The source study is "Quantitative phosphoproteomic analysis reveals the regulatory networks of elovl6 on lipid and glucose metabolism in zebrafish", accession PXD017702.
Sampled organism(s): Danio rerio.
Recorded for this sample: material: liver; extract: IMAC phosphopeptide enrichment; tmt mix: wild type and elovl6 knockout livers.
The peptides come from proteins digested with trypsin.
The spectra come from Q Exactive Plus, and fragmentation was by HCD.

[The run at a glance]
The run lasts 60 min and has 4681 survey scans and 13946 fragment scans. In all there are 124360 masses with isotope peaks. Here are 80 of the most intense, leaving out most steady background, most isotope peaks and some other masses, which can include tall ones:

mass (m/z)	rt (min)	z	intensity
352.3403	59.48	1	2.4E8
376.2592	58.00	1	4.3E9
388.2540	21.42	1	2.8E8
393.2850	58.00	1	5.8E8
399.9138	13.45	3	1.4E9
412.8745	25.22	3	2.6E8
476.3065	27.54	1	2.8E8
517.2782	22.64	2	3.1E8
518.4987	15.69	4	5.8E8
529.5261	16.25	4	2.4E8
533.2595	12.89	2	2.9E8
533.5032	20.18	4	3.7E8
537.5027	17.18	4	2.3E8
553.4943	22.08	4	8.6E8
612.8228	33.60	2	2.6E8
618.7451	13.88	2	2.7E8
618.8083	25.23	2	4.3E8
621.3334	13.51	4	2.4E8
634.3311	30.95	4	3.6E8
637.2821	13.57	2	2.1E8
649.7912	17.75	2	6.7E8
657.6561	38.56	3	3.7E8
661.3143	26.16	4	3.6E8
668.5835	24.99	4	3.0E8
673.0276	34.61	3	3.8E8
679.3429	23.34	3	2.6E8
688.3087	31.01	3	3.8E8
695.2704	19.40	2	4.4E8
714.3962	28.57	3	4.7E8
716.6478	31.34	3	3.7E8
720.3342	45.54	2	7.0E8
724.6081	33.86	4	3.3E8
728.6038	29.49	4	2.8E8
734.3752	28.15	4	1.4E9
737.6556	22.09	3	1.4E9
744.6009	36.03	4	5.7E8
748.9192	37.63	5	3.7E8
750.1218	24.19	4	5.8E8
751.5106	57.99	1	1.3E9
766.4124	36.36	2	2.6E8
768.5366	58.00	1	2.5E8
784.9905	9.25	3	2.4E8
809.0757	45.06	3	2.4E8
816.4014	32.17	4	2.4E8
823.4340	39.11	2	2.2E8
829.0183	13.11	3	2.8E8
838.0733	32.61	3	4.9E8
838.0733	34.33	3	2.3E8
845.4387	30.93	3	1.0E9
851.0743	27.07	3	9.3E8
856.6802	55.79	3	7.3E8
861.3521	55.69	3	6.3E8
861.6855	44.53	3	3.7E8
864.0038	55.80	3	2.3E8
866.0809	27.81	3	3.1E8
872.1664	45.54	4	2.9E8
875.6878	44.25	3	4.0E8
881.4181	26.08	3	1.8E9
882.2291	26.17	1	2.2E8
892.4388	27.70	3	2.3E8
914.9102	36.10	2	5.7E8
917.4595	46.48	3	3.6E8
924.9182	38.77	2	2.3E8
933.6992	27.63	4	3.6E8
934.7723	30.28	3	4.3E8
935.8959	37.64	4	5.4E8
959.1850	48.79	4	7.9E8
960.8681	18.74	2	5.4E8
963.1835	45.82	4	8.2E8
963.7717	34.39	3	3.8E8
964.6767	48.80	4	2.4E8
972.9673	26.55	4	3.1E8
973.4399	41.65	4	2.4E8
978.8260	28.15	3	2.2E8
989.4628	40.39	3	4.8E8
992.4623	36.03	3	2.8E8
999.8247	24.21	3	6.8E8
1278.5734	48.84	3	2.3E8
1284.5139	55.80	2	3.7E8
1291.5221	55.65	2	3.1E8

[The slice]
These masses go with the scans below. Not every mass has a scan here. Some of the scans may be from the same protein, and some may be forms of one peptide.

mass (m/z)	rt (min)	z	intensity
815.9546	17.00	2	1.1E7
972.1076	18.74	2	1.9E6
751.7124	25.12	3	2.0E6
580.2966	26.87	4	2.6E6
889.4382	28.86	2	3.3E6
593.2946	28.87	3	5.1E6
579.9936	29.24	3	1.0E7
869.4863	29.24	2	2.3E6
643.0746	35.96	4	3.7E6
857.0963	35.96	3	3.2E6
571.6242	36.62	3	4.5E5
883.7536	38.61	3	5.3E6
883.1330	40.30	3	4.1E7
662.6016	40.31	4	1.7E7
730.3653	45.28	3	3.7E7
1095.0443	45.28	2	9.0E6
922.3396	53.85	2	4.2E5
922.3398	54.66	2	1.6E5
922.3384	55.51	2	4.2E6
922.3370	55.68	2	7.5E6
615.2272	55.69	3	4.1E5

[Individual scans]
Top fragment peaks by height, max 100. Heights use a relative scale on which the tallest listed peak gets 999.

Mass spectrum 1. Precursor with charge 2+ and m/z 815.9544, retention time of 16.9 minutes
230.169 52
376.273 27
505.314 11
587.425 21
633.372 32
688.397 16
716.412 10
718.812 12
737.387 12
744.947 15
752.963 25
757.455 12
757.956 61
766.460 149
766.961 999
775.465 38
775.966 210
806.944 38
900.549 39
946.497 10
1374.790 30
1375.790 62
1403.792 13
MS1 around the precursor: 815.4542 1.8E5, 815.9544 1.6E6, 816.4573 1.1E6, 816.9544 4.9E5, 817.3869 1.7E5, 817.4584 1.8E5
Possible sequences:
1. (+229.16)-K(+229.16)TET(+79.97)QEK(+229.16) | 80%
2. (+229.16)-K(+229.16)T(+79.97)ETQEK(+229.16) | 20%
The peaks do not settle the modification site.
Protein: Thymosin beta (tmsb4x, Q45QT2)
Fragment matches (first sequence): 376.27 y1; 505.31 y2; 633.37 y3; 587.43 b1; 716.41 y4-H3PO4; 946.50 y6-H3PO4; 900.55 b4-H3PO4; 766.96 p-H3PO4^2; 806.94 p-H2O^2; 230.17 cleaved tag

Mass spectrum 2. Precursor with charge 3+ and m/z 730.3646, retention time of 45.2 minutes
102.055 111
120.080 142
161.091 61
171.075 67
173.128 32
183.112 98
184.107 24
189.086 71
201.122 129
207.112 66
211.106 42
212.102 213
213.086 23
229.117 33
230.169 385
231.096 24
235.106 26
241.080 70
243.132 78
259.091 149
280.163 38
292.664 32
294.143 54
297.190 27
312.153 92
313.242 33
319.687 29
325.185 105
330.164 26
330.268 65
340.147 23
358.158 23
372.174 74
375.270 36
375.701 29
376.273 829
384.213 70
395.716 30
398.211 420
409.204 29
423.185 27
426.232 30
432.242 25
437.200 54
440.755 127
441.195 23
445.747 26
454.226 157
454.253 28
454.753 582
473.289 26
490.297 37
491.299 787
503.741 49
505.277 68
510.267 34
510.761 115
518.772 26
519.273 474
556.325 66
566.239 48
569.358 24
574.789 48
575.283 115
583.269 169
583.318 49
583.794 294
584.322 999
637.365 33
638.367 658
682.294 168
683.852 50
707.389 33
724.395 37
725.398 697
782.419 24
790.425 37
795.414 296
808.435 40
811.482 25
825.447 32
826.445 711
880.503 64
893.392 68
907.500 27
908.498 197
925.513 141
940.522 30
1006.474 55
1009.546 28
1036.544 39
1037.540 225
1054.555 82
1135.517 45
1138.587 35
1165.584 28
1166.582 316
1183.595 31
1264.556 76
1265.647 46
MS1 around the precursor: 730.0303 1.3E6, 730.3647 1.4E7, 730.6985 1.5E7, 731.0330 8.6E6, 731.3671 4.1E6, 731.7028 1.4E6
Possible sequences:
1. (+42.01)-S(+79.97)DK(+229.16)PNLEEVTSFDK(+229.16) | 99%
Protein: Thymosin beta (tmsb4x, Q45QT2)
Fragment matches: 376.27 y1; 491.30 y2; 638.37 y3; 319.69 y3^2; 725.40 y4; 826.45 y5; 925.51 y6; 1054.56 y7; 1183.60 y8; 682.29 b3; 893.39 b5; 1006.47 b6; 503.74 b6^2; 1135.52 b7; 1264.56 b8; 473.29 y2-H2O; 707.39 y4-H2O; 808.44 y5-H2O; 907.50 y6-H2O; 454.25 y6-H2O^2; 1036.54 y7-H2O; 518.77 y7-H2O^2; 1165.58 y8-H2O; 584.32 b3-H3PO4; 292.66 b3-H3PO4^2; 795.41 b5-H3PO4; 398.21 b5-H3PO4^2; 908.50 b6-H3PO4; 454.75 b6-H3PO4^2; 1037.54 b7-H3PO4; 519.27 b7-H3PO4^2; 1166.58 b8-H3PO4; 583.79 b8-H3PO4^2; 1265.65 b9-H3PO4; 683.85 b10-H3PO4^2; 161.09 TS-CO internal; 171.08 TS-H2O internal; 173.13 VT-CO internal; 183.11 VT-H2O internal; 184.11 PN-CO internal; 189.09 TS internal; 201.12 VT internal; 207.11 SF-CO internal; 211.11 EV-H2O internal; 212.10 PN internal; 229.12 EV internal; 231.10 EE-CO internal; 235.11 SF internal; 241.08 EE-H2O internal; 243.13 LE internal; 259.09 EE internal; 312.15 EVT-H2O internal; 325.19 PNL internal; 330.16 EVT internal; 340.15 EEV-H2O internal; 358.16 EEV internal; 372.17 LEE internal; 454.23 PNLE internal; 569.36 K(+229.16)PN internal; 583.27 PNLEE internal; 102.06 immonium E; 120.08 immonium F; 230.17 cleaved tag

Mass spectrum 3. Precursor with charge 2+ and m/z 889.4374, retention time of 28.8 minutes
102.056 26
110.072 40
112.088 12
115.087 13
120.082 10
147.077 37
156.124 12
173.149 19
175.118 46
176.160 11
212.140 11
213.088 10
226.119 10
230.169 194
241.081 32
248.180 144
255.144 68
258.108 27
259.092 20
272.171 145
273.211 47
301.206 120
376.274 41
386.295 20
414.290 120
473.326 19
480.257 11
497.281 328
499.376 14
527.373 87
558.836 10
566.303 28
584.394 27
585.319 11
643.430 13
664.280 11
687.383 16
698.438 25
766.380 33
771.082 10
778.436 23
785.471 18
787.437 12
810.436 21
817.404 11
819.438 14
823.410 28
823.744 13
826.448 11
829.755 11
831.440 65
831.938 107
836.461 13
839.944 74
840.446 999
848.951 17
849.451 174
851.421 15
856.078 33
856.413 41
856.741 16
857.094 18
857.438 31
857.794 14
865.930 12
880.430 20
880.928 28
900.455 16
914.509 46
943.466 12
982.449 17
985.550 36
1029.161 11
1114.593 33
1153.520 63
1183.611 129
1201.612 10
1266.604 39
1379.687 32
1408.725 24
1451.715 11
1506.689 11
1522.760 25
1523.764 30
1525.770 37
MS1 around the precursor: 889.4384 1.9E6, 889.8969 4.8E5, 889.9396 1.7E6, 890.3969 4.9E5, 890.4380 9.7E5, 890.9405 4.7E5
Possible sequences:
1. (+229.16)-ALLGNSEAES(+79.97)PQPR | 99%
Protein: Dedicator of cytokinesis protein 9 isoform X1 (zmp:0000001200, A0AC58GFE9)
Fragment matches: 175.12 y1; 272.17 y2; 497.28 y4; 664.28 y5; 301.21 b1; 414.29 b2; 527.37 b3; 584.39 b4; 698.44 b5; 785.47 b6; 914.51 b7; 985.55 b8; 1114.59 b9; 1506.69 b12; 255.14 y2-NH3; 480.26 y4-NH3; 566.30 y5-H3PO4; 766.38 y7-H3PO4; 982.45 y9-H3PO4; 1153.52 y11-H3PO4; 1266.60 y12-H3PO4; 1379.69 y13-H3PO4; 1183.61 b10-H3PO4; 1408.73 b12-H3PO4; 273.21 a1; 386.30 a2; 499.38 a3; 840.45 p-H3PO4^2; 880.43 p-H2O^2; 880.93 p-NH3^2; 226.12 PQ internal; 102.06 immonium E; 112.09 immonium R-NH3; 230.17 cleaved tag

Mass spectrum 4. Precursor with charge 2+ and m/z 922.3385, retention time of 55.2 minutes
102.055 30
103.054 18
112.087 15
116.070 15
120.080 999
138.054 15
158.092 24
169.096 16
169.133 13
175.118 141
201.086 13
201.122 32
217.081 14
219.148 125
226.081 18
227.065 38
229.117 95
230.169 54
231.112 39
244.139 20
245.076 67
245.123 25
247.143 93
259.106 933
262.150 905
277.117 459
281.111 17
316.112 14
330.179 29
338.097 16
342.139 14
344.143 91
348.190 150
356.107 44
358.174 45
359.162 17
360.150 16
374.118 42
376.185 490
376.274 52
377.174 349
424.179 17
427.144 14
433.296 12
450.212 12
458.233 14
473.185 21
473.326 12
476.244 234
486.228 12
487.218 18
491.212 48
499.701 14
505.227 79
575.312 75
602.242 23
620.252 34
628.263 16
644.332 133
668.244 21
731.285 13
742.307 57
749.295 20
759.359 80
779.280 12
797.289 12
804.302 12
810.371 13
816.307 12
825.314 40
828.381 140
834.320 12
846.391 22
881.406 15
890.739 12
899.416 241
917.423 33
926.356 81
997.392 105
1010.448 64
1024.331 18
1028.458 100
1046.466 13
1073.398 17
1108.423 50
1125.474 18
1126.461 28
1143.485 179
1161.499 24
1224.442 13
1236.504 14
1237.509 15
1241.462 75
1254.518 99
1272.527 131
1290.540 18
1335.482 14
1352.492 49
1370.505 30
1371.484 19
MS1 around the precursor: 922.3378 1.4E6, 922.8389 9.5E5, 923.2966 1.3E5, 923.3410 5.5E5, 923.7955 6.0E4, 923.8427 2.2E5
Possible sequences:
1. (+42.01)-SFVEDEAS(+79.97)DS(+79.97)VVDSR | 99%
Protein: Nucleophosmin/nucleoplasmin, 3 (npm3, Q5BLA5)
Fragment matches: 175.12 y1; 262.15 y2; 377.17 y3; 476.24 y4; 575.31 y5; 742.31 y6; 1024.33 y8; 277.12 b2; 376.19 b3; 505.23 b4; 620.25 b5; 749.30 b6; 158.09 y1-NH3; 244.14 y2-H2O; 245.12 y2-NH3; 359.16 y3-H2O; 360.15 y3-NH3; 458.23 y4-H2O; 644.33 y6-H3PO4; 759.36 y7-H3PO4; 926.36 y8-H3PO4; 997.39 y9-H3PO4; 1241.46 y11-H3PO4; 1370.51 y12-H3PO4; 259.11 b2-H2O; 358.17 b3-H2O; 487.22 b4-H2O; 602.24 b5-H2O; 731.29 b6-H2O; 102.06 a1; 348.19 a3; 201.09 EA internal; 201.12 VE-CO internal; 217.08 ED-CO internal; 219.15 FV-CO internal; 227.07 ED-H2O internal; 229.12 VE internal; 245.08 ED internal; 247.14 FV internal; 316.11 DEA internal; 344.14 VED internal; 356.11 EDE-H2O internal; 374.12 EDE internal; 473.19 VEDE internal; 491.21 FVED internal; 112.09 immonium R-NH3; 120.08 immonium F

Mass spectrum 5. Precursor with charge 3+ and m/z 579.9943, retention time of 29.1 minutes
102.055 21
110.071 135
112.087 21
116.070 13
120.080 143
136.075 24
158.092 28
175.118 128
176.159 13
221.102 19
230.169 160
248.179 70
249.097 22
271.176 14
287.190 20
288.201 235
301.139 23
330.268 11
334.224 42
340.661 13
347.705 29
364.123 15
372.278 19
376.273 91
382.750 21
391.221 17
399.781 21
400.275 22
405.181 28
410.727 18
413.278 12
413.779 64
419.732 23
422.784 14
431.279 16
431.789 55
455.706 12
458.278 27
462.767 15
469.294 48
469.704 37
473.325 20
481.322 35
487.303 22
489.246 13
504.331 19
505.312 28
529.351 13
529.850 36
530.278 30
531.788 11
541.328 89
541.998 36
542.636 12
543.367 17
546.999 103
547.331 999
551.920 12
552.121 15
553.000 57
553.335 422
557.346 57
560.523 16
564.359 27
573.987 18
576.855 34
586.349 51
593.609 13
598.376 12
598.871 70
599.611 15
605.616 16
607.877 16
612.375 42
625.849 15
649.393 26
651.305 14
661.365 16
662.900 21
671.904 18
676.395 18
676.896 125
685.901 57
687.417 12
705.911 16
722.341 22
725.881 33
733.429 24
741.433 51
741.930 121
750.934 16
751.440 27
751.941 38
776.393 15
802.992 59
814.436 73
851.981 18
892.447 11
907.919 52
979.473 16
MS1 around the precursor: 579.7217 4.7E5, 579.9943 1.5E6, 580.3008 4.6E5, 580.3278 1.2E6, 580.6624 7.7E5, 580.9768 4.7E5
Possible sequences:
1. (+229.16)-GLS(+79.97)K(+229.16)PGTAAELR | 99%
Protein: Dedicator of cytokinesis protein 9 isoform X1 (zmp:0000001200, A0AC58GFE9)
Fragment matches: 175.12 y1; 288.20 y2; 814.44 y8; 586.35 y9^2; 287.19 b1; 400.28 b2; 462.77 b4^2; 625.85 b8^2; 661.37 b9^2; 725.88 b10^2; 158.09 y1-NH3; 271.18 y2-NH3; 469.29 b3-H3PO4; 413.78 b4-H3PO4^2; 576.86 b8-H3PO4^2; 612.38 b9-H3PO4^2; 676.90 b10-H3PO4^2; 372.28 a2; 547.33 p-H3PO4^3; 573.99 p-H2O^3; 102.06 immonium E; 112.09 immonium R-NH3; 230.17 cleaved tag

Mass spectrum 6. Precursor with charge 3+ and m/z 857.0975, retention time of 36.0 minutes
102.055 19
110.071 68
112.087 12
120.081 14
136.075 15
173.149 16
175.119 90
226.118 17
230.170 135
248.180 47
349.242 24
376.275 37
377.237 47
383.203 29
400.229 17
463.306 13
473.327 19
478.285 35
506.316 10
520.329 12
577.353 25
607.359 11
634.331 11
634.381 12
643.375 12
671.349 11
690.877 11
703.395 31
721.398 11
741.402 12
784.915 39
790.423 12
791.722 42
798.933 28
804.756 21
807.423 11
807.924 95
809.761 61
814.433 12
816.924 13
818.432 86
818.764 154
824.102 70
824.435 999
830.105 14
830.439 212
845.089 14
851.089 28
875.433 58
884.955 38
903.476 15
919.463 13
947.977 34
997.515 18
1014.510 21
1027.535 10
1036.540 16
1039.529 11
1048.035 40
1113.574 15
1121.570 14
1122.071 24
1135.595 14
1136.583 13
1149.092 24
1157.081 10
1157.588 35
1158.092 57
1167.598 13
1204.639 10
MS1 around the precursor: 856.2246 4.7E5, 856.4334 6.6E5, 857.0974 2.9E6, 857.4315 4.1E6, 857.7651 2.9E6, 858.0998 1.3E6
Possible sequences:
1. (+229.16)-FTVGS(+79.97)AESTLHVRPGGYTPQR | 98%
Protein: GATOR1 complex protein DEPDC5 isoform X1 (depdc5, A0A8M9QKY4)
Fragment matches: 175.12 y1; 400.23 y3; 875.43 y8; 634.33 y11^2; 690.88 y12^2; 741.40 y13^2; 784.92 y14^2; 884.96 y16^2; 377.24 b1; 478.29 b2; 577.35 b3; 634.38 b4; 383.20 y3-NH3; 1014.51 y9-NH3; 1113.57 y10-NH3; 919.46 y17-H3PO4^2; 947.98 y18-H3PO4^2; 997.52 y19-H3PO4^2; 1048.04 y20-H3PO4^2; 703.40 b5-H3PO4; 903.48 b7-H3PO4; 1204.64 b10-H3PO4; 671.35 b11-H3PO4^2; 798.93 b13-H3PO4^2; 1036.54 b18-H3PO4^2; 1149.09 b20-H3PO4^2; 349.24 a1; 824.44 p-H3PO4^3; 851.09 p-H2O^3; 226.12 PQ internal; 506.32 LHVR internal; 102.06 immonium E; 110.07 immonium H; 112.09 immonium R-NH3; 120.08 immonium F; 136.08 immonium Y; 230.17 cleaved tag

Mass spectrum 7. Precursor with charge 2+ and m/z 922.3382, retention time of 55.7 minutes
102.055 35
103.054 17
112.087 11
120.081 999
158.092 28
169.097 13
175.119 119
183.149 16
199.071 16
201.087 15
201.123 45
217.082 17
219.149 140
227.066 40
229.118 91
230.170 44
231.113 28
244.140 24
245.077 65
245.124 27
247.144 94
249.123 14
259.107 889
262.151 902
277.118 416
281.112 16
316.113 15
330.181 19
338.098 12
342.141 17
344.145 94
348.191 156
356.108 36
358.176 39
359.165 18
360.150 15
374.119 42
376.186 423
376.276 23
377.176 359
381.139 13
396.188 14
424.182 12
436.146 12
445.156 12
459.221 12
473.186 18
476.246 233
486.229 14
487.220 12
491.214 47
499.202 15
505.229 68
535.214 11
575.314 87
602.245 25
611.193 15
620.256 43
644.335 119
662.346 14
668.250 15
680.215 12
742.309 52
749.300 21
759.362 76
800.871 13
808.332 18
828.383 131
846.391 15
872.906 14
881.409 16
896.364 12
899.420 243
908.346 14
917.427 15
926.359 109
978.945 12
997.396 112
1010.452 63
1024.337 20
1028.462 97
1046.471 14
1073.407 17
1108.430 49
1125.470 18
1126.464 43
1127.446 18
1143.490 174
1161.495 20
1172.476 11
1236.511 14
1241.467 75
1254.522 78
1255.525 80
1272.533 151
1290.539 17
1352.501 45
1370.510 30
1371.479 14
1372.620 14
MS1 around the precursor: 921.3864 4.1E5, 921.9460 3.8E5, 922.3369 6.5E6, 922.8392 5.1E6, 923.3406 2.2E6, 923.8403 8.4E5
Same precursor as scan 4. Shared peaks include that scan's b6, y1, y2, y3, y4, y5, y6 and y8.
Possible sequences:
1. (+42.01)-SFVEDEAS(+79.97)DS(+79.97)VVDSR | 99%
Protein: Nucleophosmin/nucleoplasmin, 3 (npm3, Q5BLA5)
Fragment matches: 175.12 y1; 262.15 y2; 377.18 y3; 476.25 y4; 575.31 y5; 742.31 y6; 1024.34 y8; 277.12 b2; 376.19 b3; 505.23 b4; 620.26 b5; 749.30 b6; 158.09 y1-NH3; 244.14 y2-H2O; 245.12 y2-NH3; 359.17 y3-H2O; 360.15 y3-NH3; 459.22 y4-NH3; 644.34 y6-H3PO4; 759.36 y7-H3PO4; 926.36 y8-H3PO4; 997.40 y9-H3PO4; 499.20 y9-H3PO4^2; 1241.47 y11-H3PO4; 1370.51 y12-H3PO4; 259.11 b2-H2O; 358.18 b3-H2O; 487.22 b4-H2O; 602.25 b5-H2O; 102.06 a1; 249.12 a2; 348.19 a3; 201.09 EA internal; 201.12 VE-CO internal; 217.08 ED-CO internal; 219.15 FV-CO internal; 227.07 ED-H2O internal; 229.12 VE internal; 245.08 ED internal; 247.14 FV internal; 316.11 DEA internal; 344.15 VED internal; 356.11 EDE-H2O internal; 374.12 EDE internal; 445.16 EDEA internal; 473.19 VEDE internal; 491.21 FVED internal; 112.09 immonium R-NH3; 120.08 immonium F

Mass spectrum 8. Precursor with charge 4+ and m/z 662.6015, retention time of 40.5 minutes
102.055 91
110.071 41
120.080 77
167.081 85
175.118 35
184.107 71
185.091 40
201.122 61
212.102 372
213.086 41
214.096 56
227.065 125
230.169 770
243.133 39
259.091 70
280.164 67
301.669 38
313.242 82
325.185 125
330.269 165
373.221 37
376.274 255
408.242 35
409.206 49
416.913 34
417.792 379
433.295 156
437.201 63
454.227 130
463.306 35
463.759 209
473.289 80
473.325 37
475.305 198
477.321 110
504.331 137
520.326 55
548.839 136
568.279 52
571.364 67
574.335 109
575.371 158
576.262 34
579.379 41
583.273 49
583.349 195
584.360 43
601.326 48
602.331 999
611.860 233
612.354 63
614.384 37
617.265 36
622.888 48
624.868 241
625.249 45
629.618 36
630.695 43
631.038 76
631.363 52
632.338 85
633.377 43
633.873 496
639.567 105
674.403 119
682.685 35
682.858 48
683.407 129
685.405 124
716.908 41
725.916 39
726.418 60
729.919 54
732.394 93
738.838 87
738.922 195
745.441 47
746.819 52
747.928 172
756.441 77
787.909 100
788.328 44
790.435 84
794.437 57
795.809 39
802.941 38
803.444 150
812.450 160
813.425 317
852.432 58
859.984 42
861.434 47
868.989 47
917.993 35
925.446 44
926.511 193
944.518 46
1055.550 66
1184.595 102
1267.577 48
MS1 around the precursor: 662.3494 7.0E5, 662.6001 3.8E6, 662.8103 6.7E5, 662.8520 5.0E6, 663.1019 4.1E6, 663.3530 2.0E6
Possible sequences:
1. (+42.01)-SDK(+229.16)PNLEEVTS(+79.97)FDK(+229.16)TK(+229.16) | 99%
Protein: Thymosin beta (tmsb4x, Q45QT2)
Fragment matches: 376.27 y1; 477.32 y2; 417.79 y3^2; 475.31 y4^2; 548.84 y5^2; 632.34 y6^2; 682.86 y7^2; 732.39 y8^2; 861.43 y10^2; 682.69 y13^3; 602.33 b3; 301.67 b3^2; 813.43 b5; 926.51 b6; 463.76 b6^2; 1055.55 b7; 1184.60 b8; 583.35 y6-H3PO4^2; 633.87 y7-H3PO4^2; 683.41 y8-H3PO4^2; 747.93 y9-H3PO4^2; 787.91 y9-H2O^2; 812.45 y10-H3PO4^2; 852.43 y10-H2O^2; 868.99 y11-H3PO4^2; 227.07 b2-H2O; 102.06 a1; 574.34 a3; 184.11 PN-CO internal; 201.12 VT internal; 212.10 PN internal; 243.13 LE internal; 259.09 EE internal; 325.19 PNL internal; 454.23 PNLE internal; 473.29 DK(+229.16) internal; 583.27 PNLEE internal; 120.08 immonium F; 230.17 cleaved tag

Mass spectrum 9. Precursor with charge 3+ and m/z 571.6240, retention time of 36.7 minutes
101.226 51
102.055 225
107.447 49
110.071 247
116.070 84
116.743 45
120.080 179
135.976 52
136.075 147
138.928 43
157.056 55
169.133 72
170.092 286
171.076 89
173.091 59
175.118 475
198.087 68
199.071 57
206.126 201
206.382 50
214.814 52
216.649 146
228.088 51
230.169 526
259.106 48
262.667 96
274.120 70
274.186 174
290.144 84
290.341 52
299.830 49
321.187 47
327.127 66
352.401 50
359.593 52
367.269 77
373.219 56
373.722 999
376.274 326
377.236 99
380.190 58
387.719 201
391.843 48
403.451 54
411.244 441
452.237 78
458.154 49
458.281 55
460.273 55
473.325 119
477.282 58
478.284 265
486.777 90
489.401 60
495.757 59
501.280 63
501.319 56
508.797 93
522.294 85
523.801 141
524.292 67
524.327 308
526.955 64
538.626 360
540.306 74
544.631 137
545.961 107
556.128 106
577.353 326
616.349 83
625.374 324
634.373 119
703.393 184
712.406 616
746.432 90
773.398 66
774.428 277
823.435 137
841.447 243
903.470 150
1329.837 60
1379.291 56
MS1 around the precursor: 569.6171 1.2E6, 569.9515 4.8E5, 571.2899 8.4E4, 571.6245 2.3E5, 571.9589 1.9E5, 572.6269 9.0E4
Against scan 6, the neutral mass is about 856.42 Da lighter. Shared peaks include that scan's b1, b2, b3, b4 and y1. Moved by the same mass, divided by the ion's charge: that scan's y11^2 to 206.13 (y3^2 here), y12^2 to 262.67 (y4^2 here).
Possible sequences:
1. (+229.16)-FTVGS(+79.97)AESTLHVR | 99%
Protein: GATOR1 complex protein DEPDC5 isoform X1 (depdc5, A0A8M9QKY4)
Fragment matches: 175.12 y1; 274.19 y2; 411.24 y3; 206.13 y3^2; 524.33 y4; 262.67 y4^2; 625.37 y5; 712.41 y6; 841.45 y7; 377.24 b1; 478.28 b2; 577.35 b3; 634.37 b4; 823.44 y7-H2O; 460.27 b2-H2O; 703.39 b5-H3PO4; 774.43 b6-H3PO4; 903.47 b7-H3PO4; 102.06 immonium E; 110.07 immonium H; 120.08 immonium F; 230.17 cleaved tag

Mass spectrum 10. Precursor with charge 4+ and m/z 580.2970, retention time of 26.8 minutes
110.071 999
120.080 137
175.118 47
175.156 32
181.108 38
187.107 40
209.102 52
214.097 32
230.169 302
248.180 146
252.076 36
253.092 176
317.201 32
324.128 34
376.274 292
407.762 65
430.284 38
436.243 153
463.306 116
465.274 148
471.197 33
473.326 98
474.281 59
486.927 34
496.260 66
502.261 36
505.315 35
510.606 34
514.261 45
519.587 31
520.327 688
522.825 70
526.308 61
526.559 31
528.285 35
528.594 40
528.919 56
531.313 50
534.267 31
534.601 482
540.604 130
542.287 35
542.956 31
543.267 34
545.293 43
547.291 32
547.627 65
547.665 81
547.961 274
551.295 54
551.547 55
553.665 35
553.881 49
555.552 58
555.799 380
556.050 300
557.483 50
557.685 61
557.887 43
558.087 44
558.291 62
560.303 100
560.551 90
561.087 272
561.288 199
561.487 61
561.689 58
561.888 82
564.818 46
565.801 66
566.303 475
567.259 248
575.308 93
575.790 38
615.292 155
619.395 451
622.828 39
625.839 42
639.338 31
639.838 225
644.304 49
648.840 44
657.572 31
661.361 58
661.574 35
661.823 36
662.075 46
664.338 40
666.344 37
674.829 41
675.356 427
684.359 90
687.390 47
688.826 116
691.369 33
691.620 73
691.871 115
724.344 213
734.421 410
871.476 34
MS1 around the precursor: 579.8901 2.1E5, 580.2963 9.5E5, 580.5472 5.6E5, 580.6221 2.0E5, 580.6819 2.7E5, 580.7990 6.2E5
Possible sequences:
1. (+229.16)-SK(+229.16)AS(+79.97)DSDFAHDVGSK(+229.16) | 70%
2. (+229.16)-S(+79.97)K(+229.16)ASDSDFAHDVGSK(+229.16) | 25%
The peaks do not settle the modification site.
Protein: Emerin (Emery-Dreifuss muscular dystrophy) (emd, E9QIK0)
Fragment matches (first sequence): 376.27 y1; 463.31 y2; 520.33 y3; 619.40 y4; 734.42 y5; 871.48 y6; 436.24 y6^2; 545.29 y8^2; 317.20 b1; 514.26 b5^2; 615.29 b7^2; 688.83 b8^2; 724.34 b9^2; 528.92 b10^3; 567.26 b11^3; 407.76 b4-H3PO4^2; 465.27 b5-H3PO4^2; 566.30 b7-H3PO4^2; 639.84 b8-H3PO4^2; 675.36 b9-H3PO4^2; 555.80 p-H3PO4^4; 575.79 p-H2O^4; 181.11 AH-CO internal; 209.10 AH internal; 253.09 HD internal; 324.13 AHD internal; 471.20 DFAH internal; 110.07 immonium H; 120.08 immonium F; 230.17 cleaved tag; 556.05 p-H3PO4^4 13C

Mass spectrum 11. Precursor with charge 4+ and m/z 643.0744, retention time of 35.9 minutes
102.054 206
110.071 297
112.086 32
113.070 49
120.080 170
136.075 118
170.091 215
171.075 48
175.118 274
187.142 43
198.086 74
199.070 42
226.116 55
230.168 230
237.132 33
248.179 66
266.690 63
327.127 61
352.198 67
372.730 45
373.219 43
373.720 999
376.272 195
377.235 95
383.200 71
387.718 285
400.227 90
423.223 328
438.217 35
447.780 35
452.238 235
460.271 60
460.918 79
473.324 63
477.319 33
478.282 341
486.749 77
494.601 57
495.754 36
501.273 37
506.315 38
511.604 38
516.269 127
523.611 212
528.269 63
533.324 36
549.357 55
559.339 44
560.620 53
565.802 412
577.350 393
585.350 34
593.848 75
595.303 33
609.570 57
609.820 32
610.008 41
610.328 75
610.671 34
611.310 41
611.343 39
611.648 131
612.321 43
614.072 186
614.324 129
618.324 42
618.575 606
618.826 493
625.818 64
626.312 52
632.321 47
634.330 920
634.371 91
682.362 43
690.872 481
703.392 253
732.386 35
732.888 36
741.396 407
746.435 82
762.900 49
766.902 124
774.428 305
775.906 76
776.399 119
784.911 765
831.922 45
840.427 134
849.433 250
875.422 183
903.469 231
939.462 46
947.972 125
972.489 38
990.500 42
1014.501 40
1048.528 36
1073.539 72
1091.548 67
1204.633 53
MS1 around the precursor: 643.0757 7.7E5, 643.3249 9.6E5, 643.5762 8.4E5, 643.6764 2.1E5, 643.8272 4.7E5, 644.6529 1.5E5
The same neutral mass as scan 6, in a different charge state and at about the same time. Recurring here: that scan's b4, y1, y3, y8, y11^2, y12^2, y13^2 and y14^2.
Possible sequences:
1. (+229.16)-FTVGS(+79.97)AESTLHVRPGGYTPQR | 99%
Protein: GATOR1 complex protein DEPDC5 isoform X1 (depdc5, A0A8M9QKY4)
Fragment matches: 175.12 y1; 400.23 y3; 501.27 y4; 875.42 y8; 438.22 y8^2; 516.27 y9^2; 565.80 y10^2; 634.33 y11^2; 423.22 y11^3; 690.87 y12^2; 460.92 y12^3; 741.40 y13^2; 494.60 y13^3; 784.91 y14^2; 523.61 y14^3; 849.43 y15^2; 377.24 b1; 478.28 b2; 577.35 b3; 634.37 b4; 383.20 y3-NH3; 1014.50 y9-NH3; 625.82 y11-NH3^2; 682.36 y12-NH3^2; 732.39 y13-H2O^2; 732.89 y13-NH3^2; 775.91 y14-H2O^2; 776.40 y14-NH3^2; 840.43 y15-H2O^2; 947.97 y18-H3PO4^2; 460.27 b2-H2O; 559.34 b3-H2O; 703.39 b5-H3PO4; 774.43 b6-H3PO4; 903.47 b7-H3PO4; 990.50 b8-H3PO4; 1091.55 b9-H3PO4; 1204.63 b10-H3PO4; 549.36 a3; 618.58 p-H3PO4^4; 226.12 PQ internal; 237.13 HV internal; 352.20 TLH internal; 506.32 LHVR internal; 102.05 immonium E; 110.07 immonium H; 112.09 immonium R-NH3; 120.08 immonium F; 136.08 immonium Y; 230.17 cleaved tag; 618.83 p-H3PO4^4 13C

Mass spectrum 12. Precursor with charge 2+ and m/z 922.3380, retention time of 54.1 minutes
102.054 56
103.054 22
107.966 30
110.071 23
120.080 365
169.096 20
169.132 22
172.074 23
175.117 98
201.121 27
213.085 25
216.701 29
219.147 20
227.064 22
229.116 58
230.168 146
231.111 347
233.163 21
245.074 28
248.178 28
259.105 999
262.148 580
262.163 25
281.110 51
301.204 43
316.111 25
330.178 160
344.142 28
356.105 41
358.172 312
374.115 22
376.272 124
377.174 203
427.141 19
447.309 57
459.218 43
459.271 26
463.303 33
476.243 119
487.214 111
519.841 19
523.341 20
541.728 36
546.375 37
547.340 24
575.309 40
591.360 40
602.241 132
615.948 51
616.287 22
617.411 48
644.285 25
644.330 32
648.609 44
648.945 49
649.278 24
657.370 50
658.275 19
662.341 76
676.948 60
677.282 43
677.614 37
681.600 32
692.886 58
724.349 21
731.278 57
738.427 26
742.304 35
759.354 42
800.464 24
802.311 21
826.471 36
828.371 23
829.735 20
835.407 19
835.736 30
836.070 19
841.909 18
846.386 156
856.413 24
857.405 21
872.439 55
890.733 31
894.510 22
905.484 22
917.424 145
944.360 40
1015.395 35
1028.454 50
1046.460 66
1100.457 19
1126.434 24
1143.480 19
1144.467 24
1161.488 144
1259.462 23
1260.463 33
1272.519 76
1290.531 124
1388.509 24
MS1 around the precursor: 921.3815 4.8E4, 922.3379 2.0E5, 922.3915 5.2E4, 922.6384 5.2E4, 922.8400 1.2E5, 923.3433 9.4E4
The same precursor as scan 7, but 2 min earlier. A modification may sit on another residue here, which would move the fragments between the two sites. The peaks in common include scan 7's y1, y2, y3, y4, y5 and y6.
Possible sequences:
1. (+42.01)-S(+79.97)FVEDEASDS(+79.97)VVDSR | 75%
2. (+42.01)-S(+79.97)FVEDEAS(+79.97)DSVVDSR | 25%
The peaks do not settle the modification site.
Protein: Nucleophosmin/nucleoplasmin, 3 (npm3, Q5BLA5)
Fragment matches (first sequence): 175.12 y1; 262.15 y2; 377.17 y3; 476.24 y4; 575.31 y5; 742.30 y6; 944.36 y8; 1015.40 y9; 1259.46 y11; 1388.51 y12; 459.22 y4-NH3; 644.33 y6-H3PO4; 759.35 y7-H3PO4; 846.39 y8-H3PO4; 917.42 y9-H3PO4; 1046.46 y10-H3PO4; 1126.43 y10-H2O; 1161.49 y11-H3PO4; 1290.53 y12-H3PO4; 259.11 b2-H3PO4; 358.17 b3-H3PO4; 487.21 b4-H3PO4; 602.24 b5-H3PO4; 731.28 b6-H3PO4; 802.31 b7-H3PO4; 201.12 VE-CO internal; 227.06 ED-H2O internal; 229.12 VE internal; 245.07 ED internal; 316.11 DEA internal; 344.14 VED internal; 356.11 EDE-H2O internal; 374.12 EDE internal; 102.05 immonium E; 120.08 immonium F; 1260.46 y11 13C

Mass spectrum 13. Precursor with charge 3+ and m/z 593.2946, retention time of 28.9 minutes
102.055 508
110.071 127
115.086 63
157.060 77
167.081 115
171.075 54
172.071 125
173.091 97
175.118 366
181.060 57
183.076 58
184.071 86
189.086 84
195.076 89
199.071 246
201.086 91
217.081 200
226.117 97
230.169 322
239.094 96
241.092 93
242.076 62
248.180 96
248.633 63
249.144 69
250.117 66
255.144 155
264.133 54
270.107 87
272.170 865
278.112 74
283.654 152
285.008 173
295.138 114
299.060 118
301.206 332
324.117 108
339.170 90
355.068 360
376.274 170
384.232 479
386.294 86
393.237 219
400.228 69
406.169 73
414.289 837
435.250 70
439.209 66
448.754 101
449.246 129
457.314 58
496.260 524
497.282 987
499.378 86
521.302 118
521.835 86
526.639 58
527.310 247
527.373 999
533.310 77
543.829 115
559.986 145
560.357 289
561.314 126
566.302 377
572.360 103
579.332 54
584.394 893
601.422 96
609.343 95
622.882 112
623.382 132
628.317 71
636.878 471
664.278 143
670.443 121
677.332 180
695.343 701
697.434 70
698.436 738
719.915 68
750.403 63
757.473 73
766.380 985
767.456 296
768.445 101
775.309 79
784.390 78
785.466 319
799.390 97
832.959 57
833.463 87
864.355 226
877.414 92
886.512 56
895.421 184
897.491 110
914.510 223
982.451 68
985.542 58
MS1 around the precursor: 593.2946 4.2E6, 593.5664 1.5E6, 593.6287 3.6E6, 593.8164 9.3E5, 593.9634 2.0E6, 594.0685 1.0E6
Same neutral mass as scan 3, at another charge and at about the same time. Recurring here: that scan's b5, b6, b7, b8, y1, y2, y4 and y5.
Possible sequences:
1. (+229.16)-ALLGNSEAES(+79.97)PQPR | 99%
Protein: Dedicator of cytokinesis protein 9 isoform X1 (zmp:0000001200, A0AC58GFE9)
Fragment matches: 175.12 y1; 272.17 y2; 400.23 y3; 497.28 y4; 249.14 y4^2; 664.28 y5; 864.36 y7; 301.21 b1; 414.29 b2; 527.37 b3; 584.39 b4; 698.44 b5; 785.47 b6; 914.51 b7; 985.54 b8; 255.14 y2-NH3; 566.30 y5-H3PO4; 283.65 y5-H3PO4^2; 695.34 y6-H3PO4; 775.31 y6-H2O; 766.38 y7-H3PO4; 895.42 y8-H3PO4; 982.45 y9-H3PO4; 767.46 b6-H2O; 768.45 b6-NH3; 897.49 b7-NH3; 386.29 a2; 499.38 a3; 670.44 a5; 757.47 a6; 886.51 a7; 172.07 GN internal; 173.09 EA-CO internal; 183.08 EA-H2O internal; 189.09 SE-CO internal; 199.07 SE-H2O internal; 201.09 EA internal; 217.08 SE internal; 226.12 PQ internal; 102.06 immonium E; 230.17 cleaved tag

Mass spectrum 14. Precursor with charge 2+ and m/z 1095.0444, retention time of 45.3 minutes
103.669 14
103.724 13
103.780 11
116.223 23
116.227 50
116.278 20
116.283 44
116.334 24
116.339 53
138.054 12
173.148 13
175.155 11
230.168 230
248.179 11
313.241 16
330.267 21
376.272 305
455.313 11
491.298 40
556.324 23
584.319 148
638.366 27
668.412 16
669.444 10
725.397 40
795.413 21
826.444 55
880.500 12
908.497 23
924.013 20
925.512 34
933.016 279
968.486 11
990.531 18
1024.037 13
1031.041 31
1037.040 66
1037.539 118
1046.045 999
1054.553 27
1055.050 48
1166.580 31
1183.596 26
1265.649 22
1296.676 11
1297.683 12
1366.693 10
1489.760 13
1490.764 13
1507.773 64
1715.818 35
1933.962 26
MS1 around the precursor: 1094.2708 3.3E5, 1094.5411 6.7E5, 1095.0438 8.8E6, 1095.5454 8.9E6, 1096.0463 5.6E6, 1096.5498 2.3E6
Same neutral mass as scan 2, at another charge and at about the same time. Recurring here: that scan's y1, y2, y3, y4, y5, y6, y7 and y8.
Possible sequences:
1. (+42.01)-S(+79.97)DK(+229.16)PNLEEVTSFDK(+229.16) | 99%
Protein: Thymosin beta (tmsb4x, Q45QT2)
Fragment matches: 376.27 y1; 491.30 y2; 638.37 y3; 725.40 y4; 826.44 y5; 925.51 y6; 1054.55 y7; 1183.60 y8; 1296.68 y9; 1507.77 y11; 933.02 y12^2; 990.53 y13^2; 1489.76 y11-H2O; 924.01 y12-H2O^2; 584.32 b3-H3PO4; 795.41 b5-H3PO4; 908.50 b6-H3PO4; 1037.54 b7-H3PO4; 1166.58 b8-H3PO4; 1265.65 b9-H3PO4; 1366.69 b10-H3PO4; 1715.82 b13-H3PO4; 1046.05 p-H3PO4^2; 455.31 K(+229.16)P internal; 230.17 cleaved tag; 1297.68 y9 13C; 1490.76 y11-H2O 13C

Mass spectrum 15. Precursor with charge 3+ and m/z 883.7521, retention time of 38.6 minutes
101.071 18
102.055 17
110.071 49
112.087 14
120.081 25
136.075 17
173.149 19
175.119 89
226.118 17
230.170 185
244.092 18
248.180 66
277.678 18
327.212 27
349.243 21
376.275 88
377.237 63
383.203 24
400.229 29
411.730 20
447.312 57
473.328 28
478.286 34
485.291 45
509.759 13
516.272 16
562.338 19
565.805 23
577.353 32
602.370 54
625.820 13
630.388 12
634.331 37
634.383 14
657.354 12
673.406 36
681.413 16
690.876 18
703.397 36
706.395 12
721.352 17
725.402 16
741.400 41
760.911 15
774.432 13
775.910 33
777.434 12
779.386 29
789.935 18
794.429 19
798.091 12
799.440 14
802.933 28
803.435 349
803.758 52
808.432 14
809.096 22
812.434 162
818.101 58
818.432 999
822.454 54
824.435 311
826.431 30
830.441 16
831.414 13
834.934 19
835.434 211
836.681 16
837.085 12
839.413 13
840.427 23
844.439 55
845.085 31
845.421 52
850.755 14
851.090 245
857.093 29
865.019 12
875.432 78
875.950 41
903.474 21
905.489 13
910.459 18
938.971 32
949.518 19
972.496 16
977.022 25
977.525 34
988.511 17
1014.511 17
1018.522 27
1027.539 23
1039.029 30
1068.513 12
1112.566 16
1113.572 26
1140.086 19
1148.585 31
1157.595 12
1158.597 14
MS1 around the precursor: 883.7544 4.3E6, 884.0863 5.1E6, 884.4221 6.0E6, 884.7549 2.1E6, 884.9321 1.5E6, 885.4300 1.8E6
Compared with scan 6, the neutral mass is about 79.96 Da heavier. Recurring here: scan 6's b2, b3, y1, y3, y8, y11^2, y12^2 and y13^2.
Possible sequences:
1. (+229.16)-FTVGS(+79.97)AES(+79.97)TLHVRPGGYTPQR | 95%
Protein: GATOR1 complex protein DEPDC5 isoform X1 (depdc5, A0A8M9QKY4)
Fragment matches: 175.12 y1; 400.23 y3; 875.43 y8; 516.27 y9^2; 565.81 y10^2; 634.33 y11^2; 690.88 y12^2; 741.40 y13^2; 377.24 b1; 478.29 b2; 577.35 b3; 383.20 y3-NH3; 1014.51 y9-NH3; 1113.57 y10-NH3; 625.82 y11-NH3^2; 775.91 y14-H3PO4^2; 840.43 y15-H3PO4^2; 875.95 y16-H3PO4^2; 703.40 b5-H3PO4; 774.43 b6-H3PO4; 903.47 b7-H3PO4; 349.24 a1; 851.09 p-H3PO4^3; 101.07 immonium Q; 102.06 immonium E; 110.07 immonium H; 112.09 immonium R-NH3; 120.08 immonium F; 136.08 immonium Y; 230.17 cleaved tag

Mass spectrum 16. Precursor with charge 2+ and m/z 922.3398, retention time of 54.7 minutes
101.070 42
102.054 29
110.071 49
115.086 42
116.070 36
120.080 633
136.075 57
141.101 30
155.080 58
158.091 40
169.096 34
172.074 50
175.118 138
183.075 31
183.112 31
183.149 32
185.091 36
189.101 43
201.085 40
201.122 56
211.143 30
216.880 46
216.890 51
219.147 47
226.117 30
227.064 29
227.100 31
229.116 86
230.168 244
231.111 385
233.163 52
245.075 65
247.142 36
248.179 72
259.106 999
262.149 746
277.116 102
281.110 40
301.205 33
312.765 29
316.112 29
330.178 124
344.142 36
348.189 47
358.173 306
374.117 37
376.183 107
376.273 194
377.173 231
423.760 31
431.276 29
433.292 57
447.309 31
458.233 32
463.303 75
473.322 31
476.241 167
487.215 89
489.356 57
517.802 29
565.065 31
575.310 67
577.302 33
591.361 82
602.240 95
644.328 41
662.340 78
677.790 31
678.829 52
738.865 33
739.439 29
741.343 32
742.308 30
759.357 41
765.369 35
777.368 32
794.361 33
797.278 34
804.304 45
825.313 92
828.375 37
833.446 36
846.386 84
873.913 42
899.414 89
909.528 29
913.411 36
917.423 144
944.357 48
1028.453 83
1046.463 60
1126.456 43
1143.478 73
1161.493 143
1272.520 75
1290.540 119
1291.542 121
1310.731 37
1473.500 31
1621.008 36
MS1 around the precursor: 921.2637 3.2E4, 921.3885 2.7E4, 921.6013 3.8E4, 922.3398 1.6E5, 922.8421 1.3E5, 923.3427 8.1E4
Same precursor as scan 4. A modification may sit on another residue here, which would move the fragments between the two sites. Shared peaks include that scan's y1, y2, y3, y4 and y5.
Possible sequences:
1. (+42.01)-S(+79.97)FVEDEAS(+79.97)DSVVDSR | 55%
2. (+42.01)-S(+79.97)FVEDEASDS(+79.97)VVDSR | 40%
The peaks do not settle the modification site.
Protein: Nucleophosmin/nucleoplasmin, 3 (npm3, Q5BLA5)
Fragment matches (first sequence): 175.12 y1; 262.15 y2; 377.17 y3; 476.24 y4; 575.31 y5; 662.34 y6; 777.37 y7; 944.36 y8; 158.09 y1-NH3; 458.23 y4-H2O; 644.33 y6-H2O; 759.36 y7-H2O; 846.39 y8-H3PO4; 917.42 y9-H3PO4; 1046.46 y10-H3PO4; 1161.49 y11-H3PO4; 1290.54 y12-H3PO4; 259.11 b2-H3PO4; 358.17 b3-H3PO4; 487.22 b4-H3PO4; 602.24 b5-H3PO4; 183.08 EA-H2O internal; 201.09 EA internal; 201.12 VE-CO internal; 219.15 FV-CO internal; 227.06 ED-H2O internal; 229.12 VE internal; 245.08 ED internal; 247.14 FV internal; 316.11 DEA internal; 344.14 VED internal; 374.12 EDE internal; 376.18 FVE internal; 102.05 immonium E; 120.08 immonium F; 1291.54 y12-H3PO4 13C

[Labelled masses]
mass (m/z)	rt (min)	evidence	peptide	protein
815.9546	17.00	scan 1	(+229.16)-K(+229.16)TET(+79.97)QEK(+229.16) (site uncertain)	tmsb4x
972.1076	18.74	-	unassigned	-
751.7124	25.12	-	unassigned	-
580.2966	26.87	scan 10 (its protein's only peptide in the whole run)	(+229.16)-SK(+229.16)AS(+79.97)DSDFAHDVGSK(+229.16) (site uncertain)	emd (rests on one peptide)
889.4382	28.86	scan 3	(+229.16)-ALLGNSEAES(+79.97)PQPR	Dedicator of cytokinesis protein 9 isoform X1 (A0AC58GFE9)
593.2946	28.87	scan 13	(+229.16)-ALLGNSEAES(+79.97)PQPR	Dedicator of cytokinesis protein 9 isoform X1 (A0AC58GFE9)
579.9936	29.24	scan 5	(+229.16)-GLS(+79.97)K(+229.16)PGTAAELR	Dedicator of cytokinesis protein 9 isoform X1 (A0AC58GFE9)
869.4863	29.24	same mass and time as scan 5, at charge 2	(+229.16)-GLS(+79.97)K(+229.16)PGTAAELR	Dedicator of cytokinesis protein 9 isoform X1 (A0AC58GFE9)
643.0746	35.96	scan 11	(+229.16)-FTVGS(+79.97)AESTLHVRPGGYTPQR	depdc5
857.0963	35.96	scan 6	(+229.16)-FTVGS(+79.97)AESTLHVRPGGYTPQR	depdc5
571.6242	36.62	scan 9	(+229.16)-FTVGS(+79.97)AESTLHVR	depdc5
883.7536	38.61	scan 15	(+229.16)-FTVGS(+79.97)AES(+79.97)TLHVRPGGYTPQR	depdc5
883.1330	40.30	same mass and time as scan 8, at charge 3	(+42.01)-SDK(+229.16)PNLEEVTS(+79.97)FDK(+229.16)TK(+229.16)	tmsb4x
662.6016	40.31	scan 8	(+42.01)-SDK(+229.16)PNLEEVTS(+79.97)FDK(+229.16)TK(+229.16)	tmsb4x
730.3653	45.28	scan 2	(+42.01)-S(+79.97)DK(+229.16)PNLEEVTSFDK(+229.16)	tmsb4x
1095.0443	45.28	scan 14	(+42.01)-S(+79.97)DK(+229.16)PNLEEVTSFDK(+229.16)	tmsb4x
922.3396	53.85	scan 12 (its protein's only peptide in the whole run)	(+42.01)-S(+79.97)FVEDEASDS(+79.97)VVDSR (site uncertain)	npm3 (rests on one peptide)
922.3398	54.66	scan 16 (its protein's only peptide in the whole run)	(+42.01)-S(+79.97)FVEDEAS(+79.97)DSVVDSR (site uncertain)	npm3 (rests on one peptide)
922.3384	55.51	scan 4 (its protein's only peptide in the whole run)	(+42.01)-SFVEDEAS(+79.97)DS(+79.97)VVDSR	npm3 (rests on one peptide)
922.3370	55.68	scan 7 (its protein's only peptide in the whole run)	(+42.01)-SFVEDEAS(+79.97)DS(+79.97)VVDSR	npm3 (rests on one peptide)
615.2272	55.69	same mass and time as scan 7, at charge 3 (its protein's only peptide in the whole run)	(+42.01)-SFVEDEAS(+79.97)DS(+79.97)VVDSR	npm3 (rests on one peptide)

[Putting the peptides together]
- Scans 1, 2, 8 and 14: 3 peptides of Thymosin beta (tmsb4x, Q45QT2). These scans cover residues 2-17 and 20-26 of its 44 residues.
- Scans 3, 5 and 13: 2 peptides of Dedicator of cytokinesis protein 9 isoform X1 (zmp:0000001200, A0AC58GFE9). These scans cover residues 15-26 and 418-431 of its 2128 residues.
- Scans 6, 9, 11 and 15: 2 peptides of GATOR1 complex protein DEPDC5 isoform X1 (depdc5, A0A8M9QKY4). These scans cover residues 587-607 of its 1614 residues.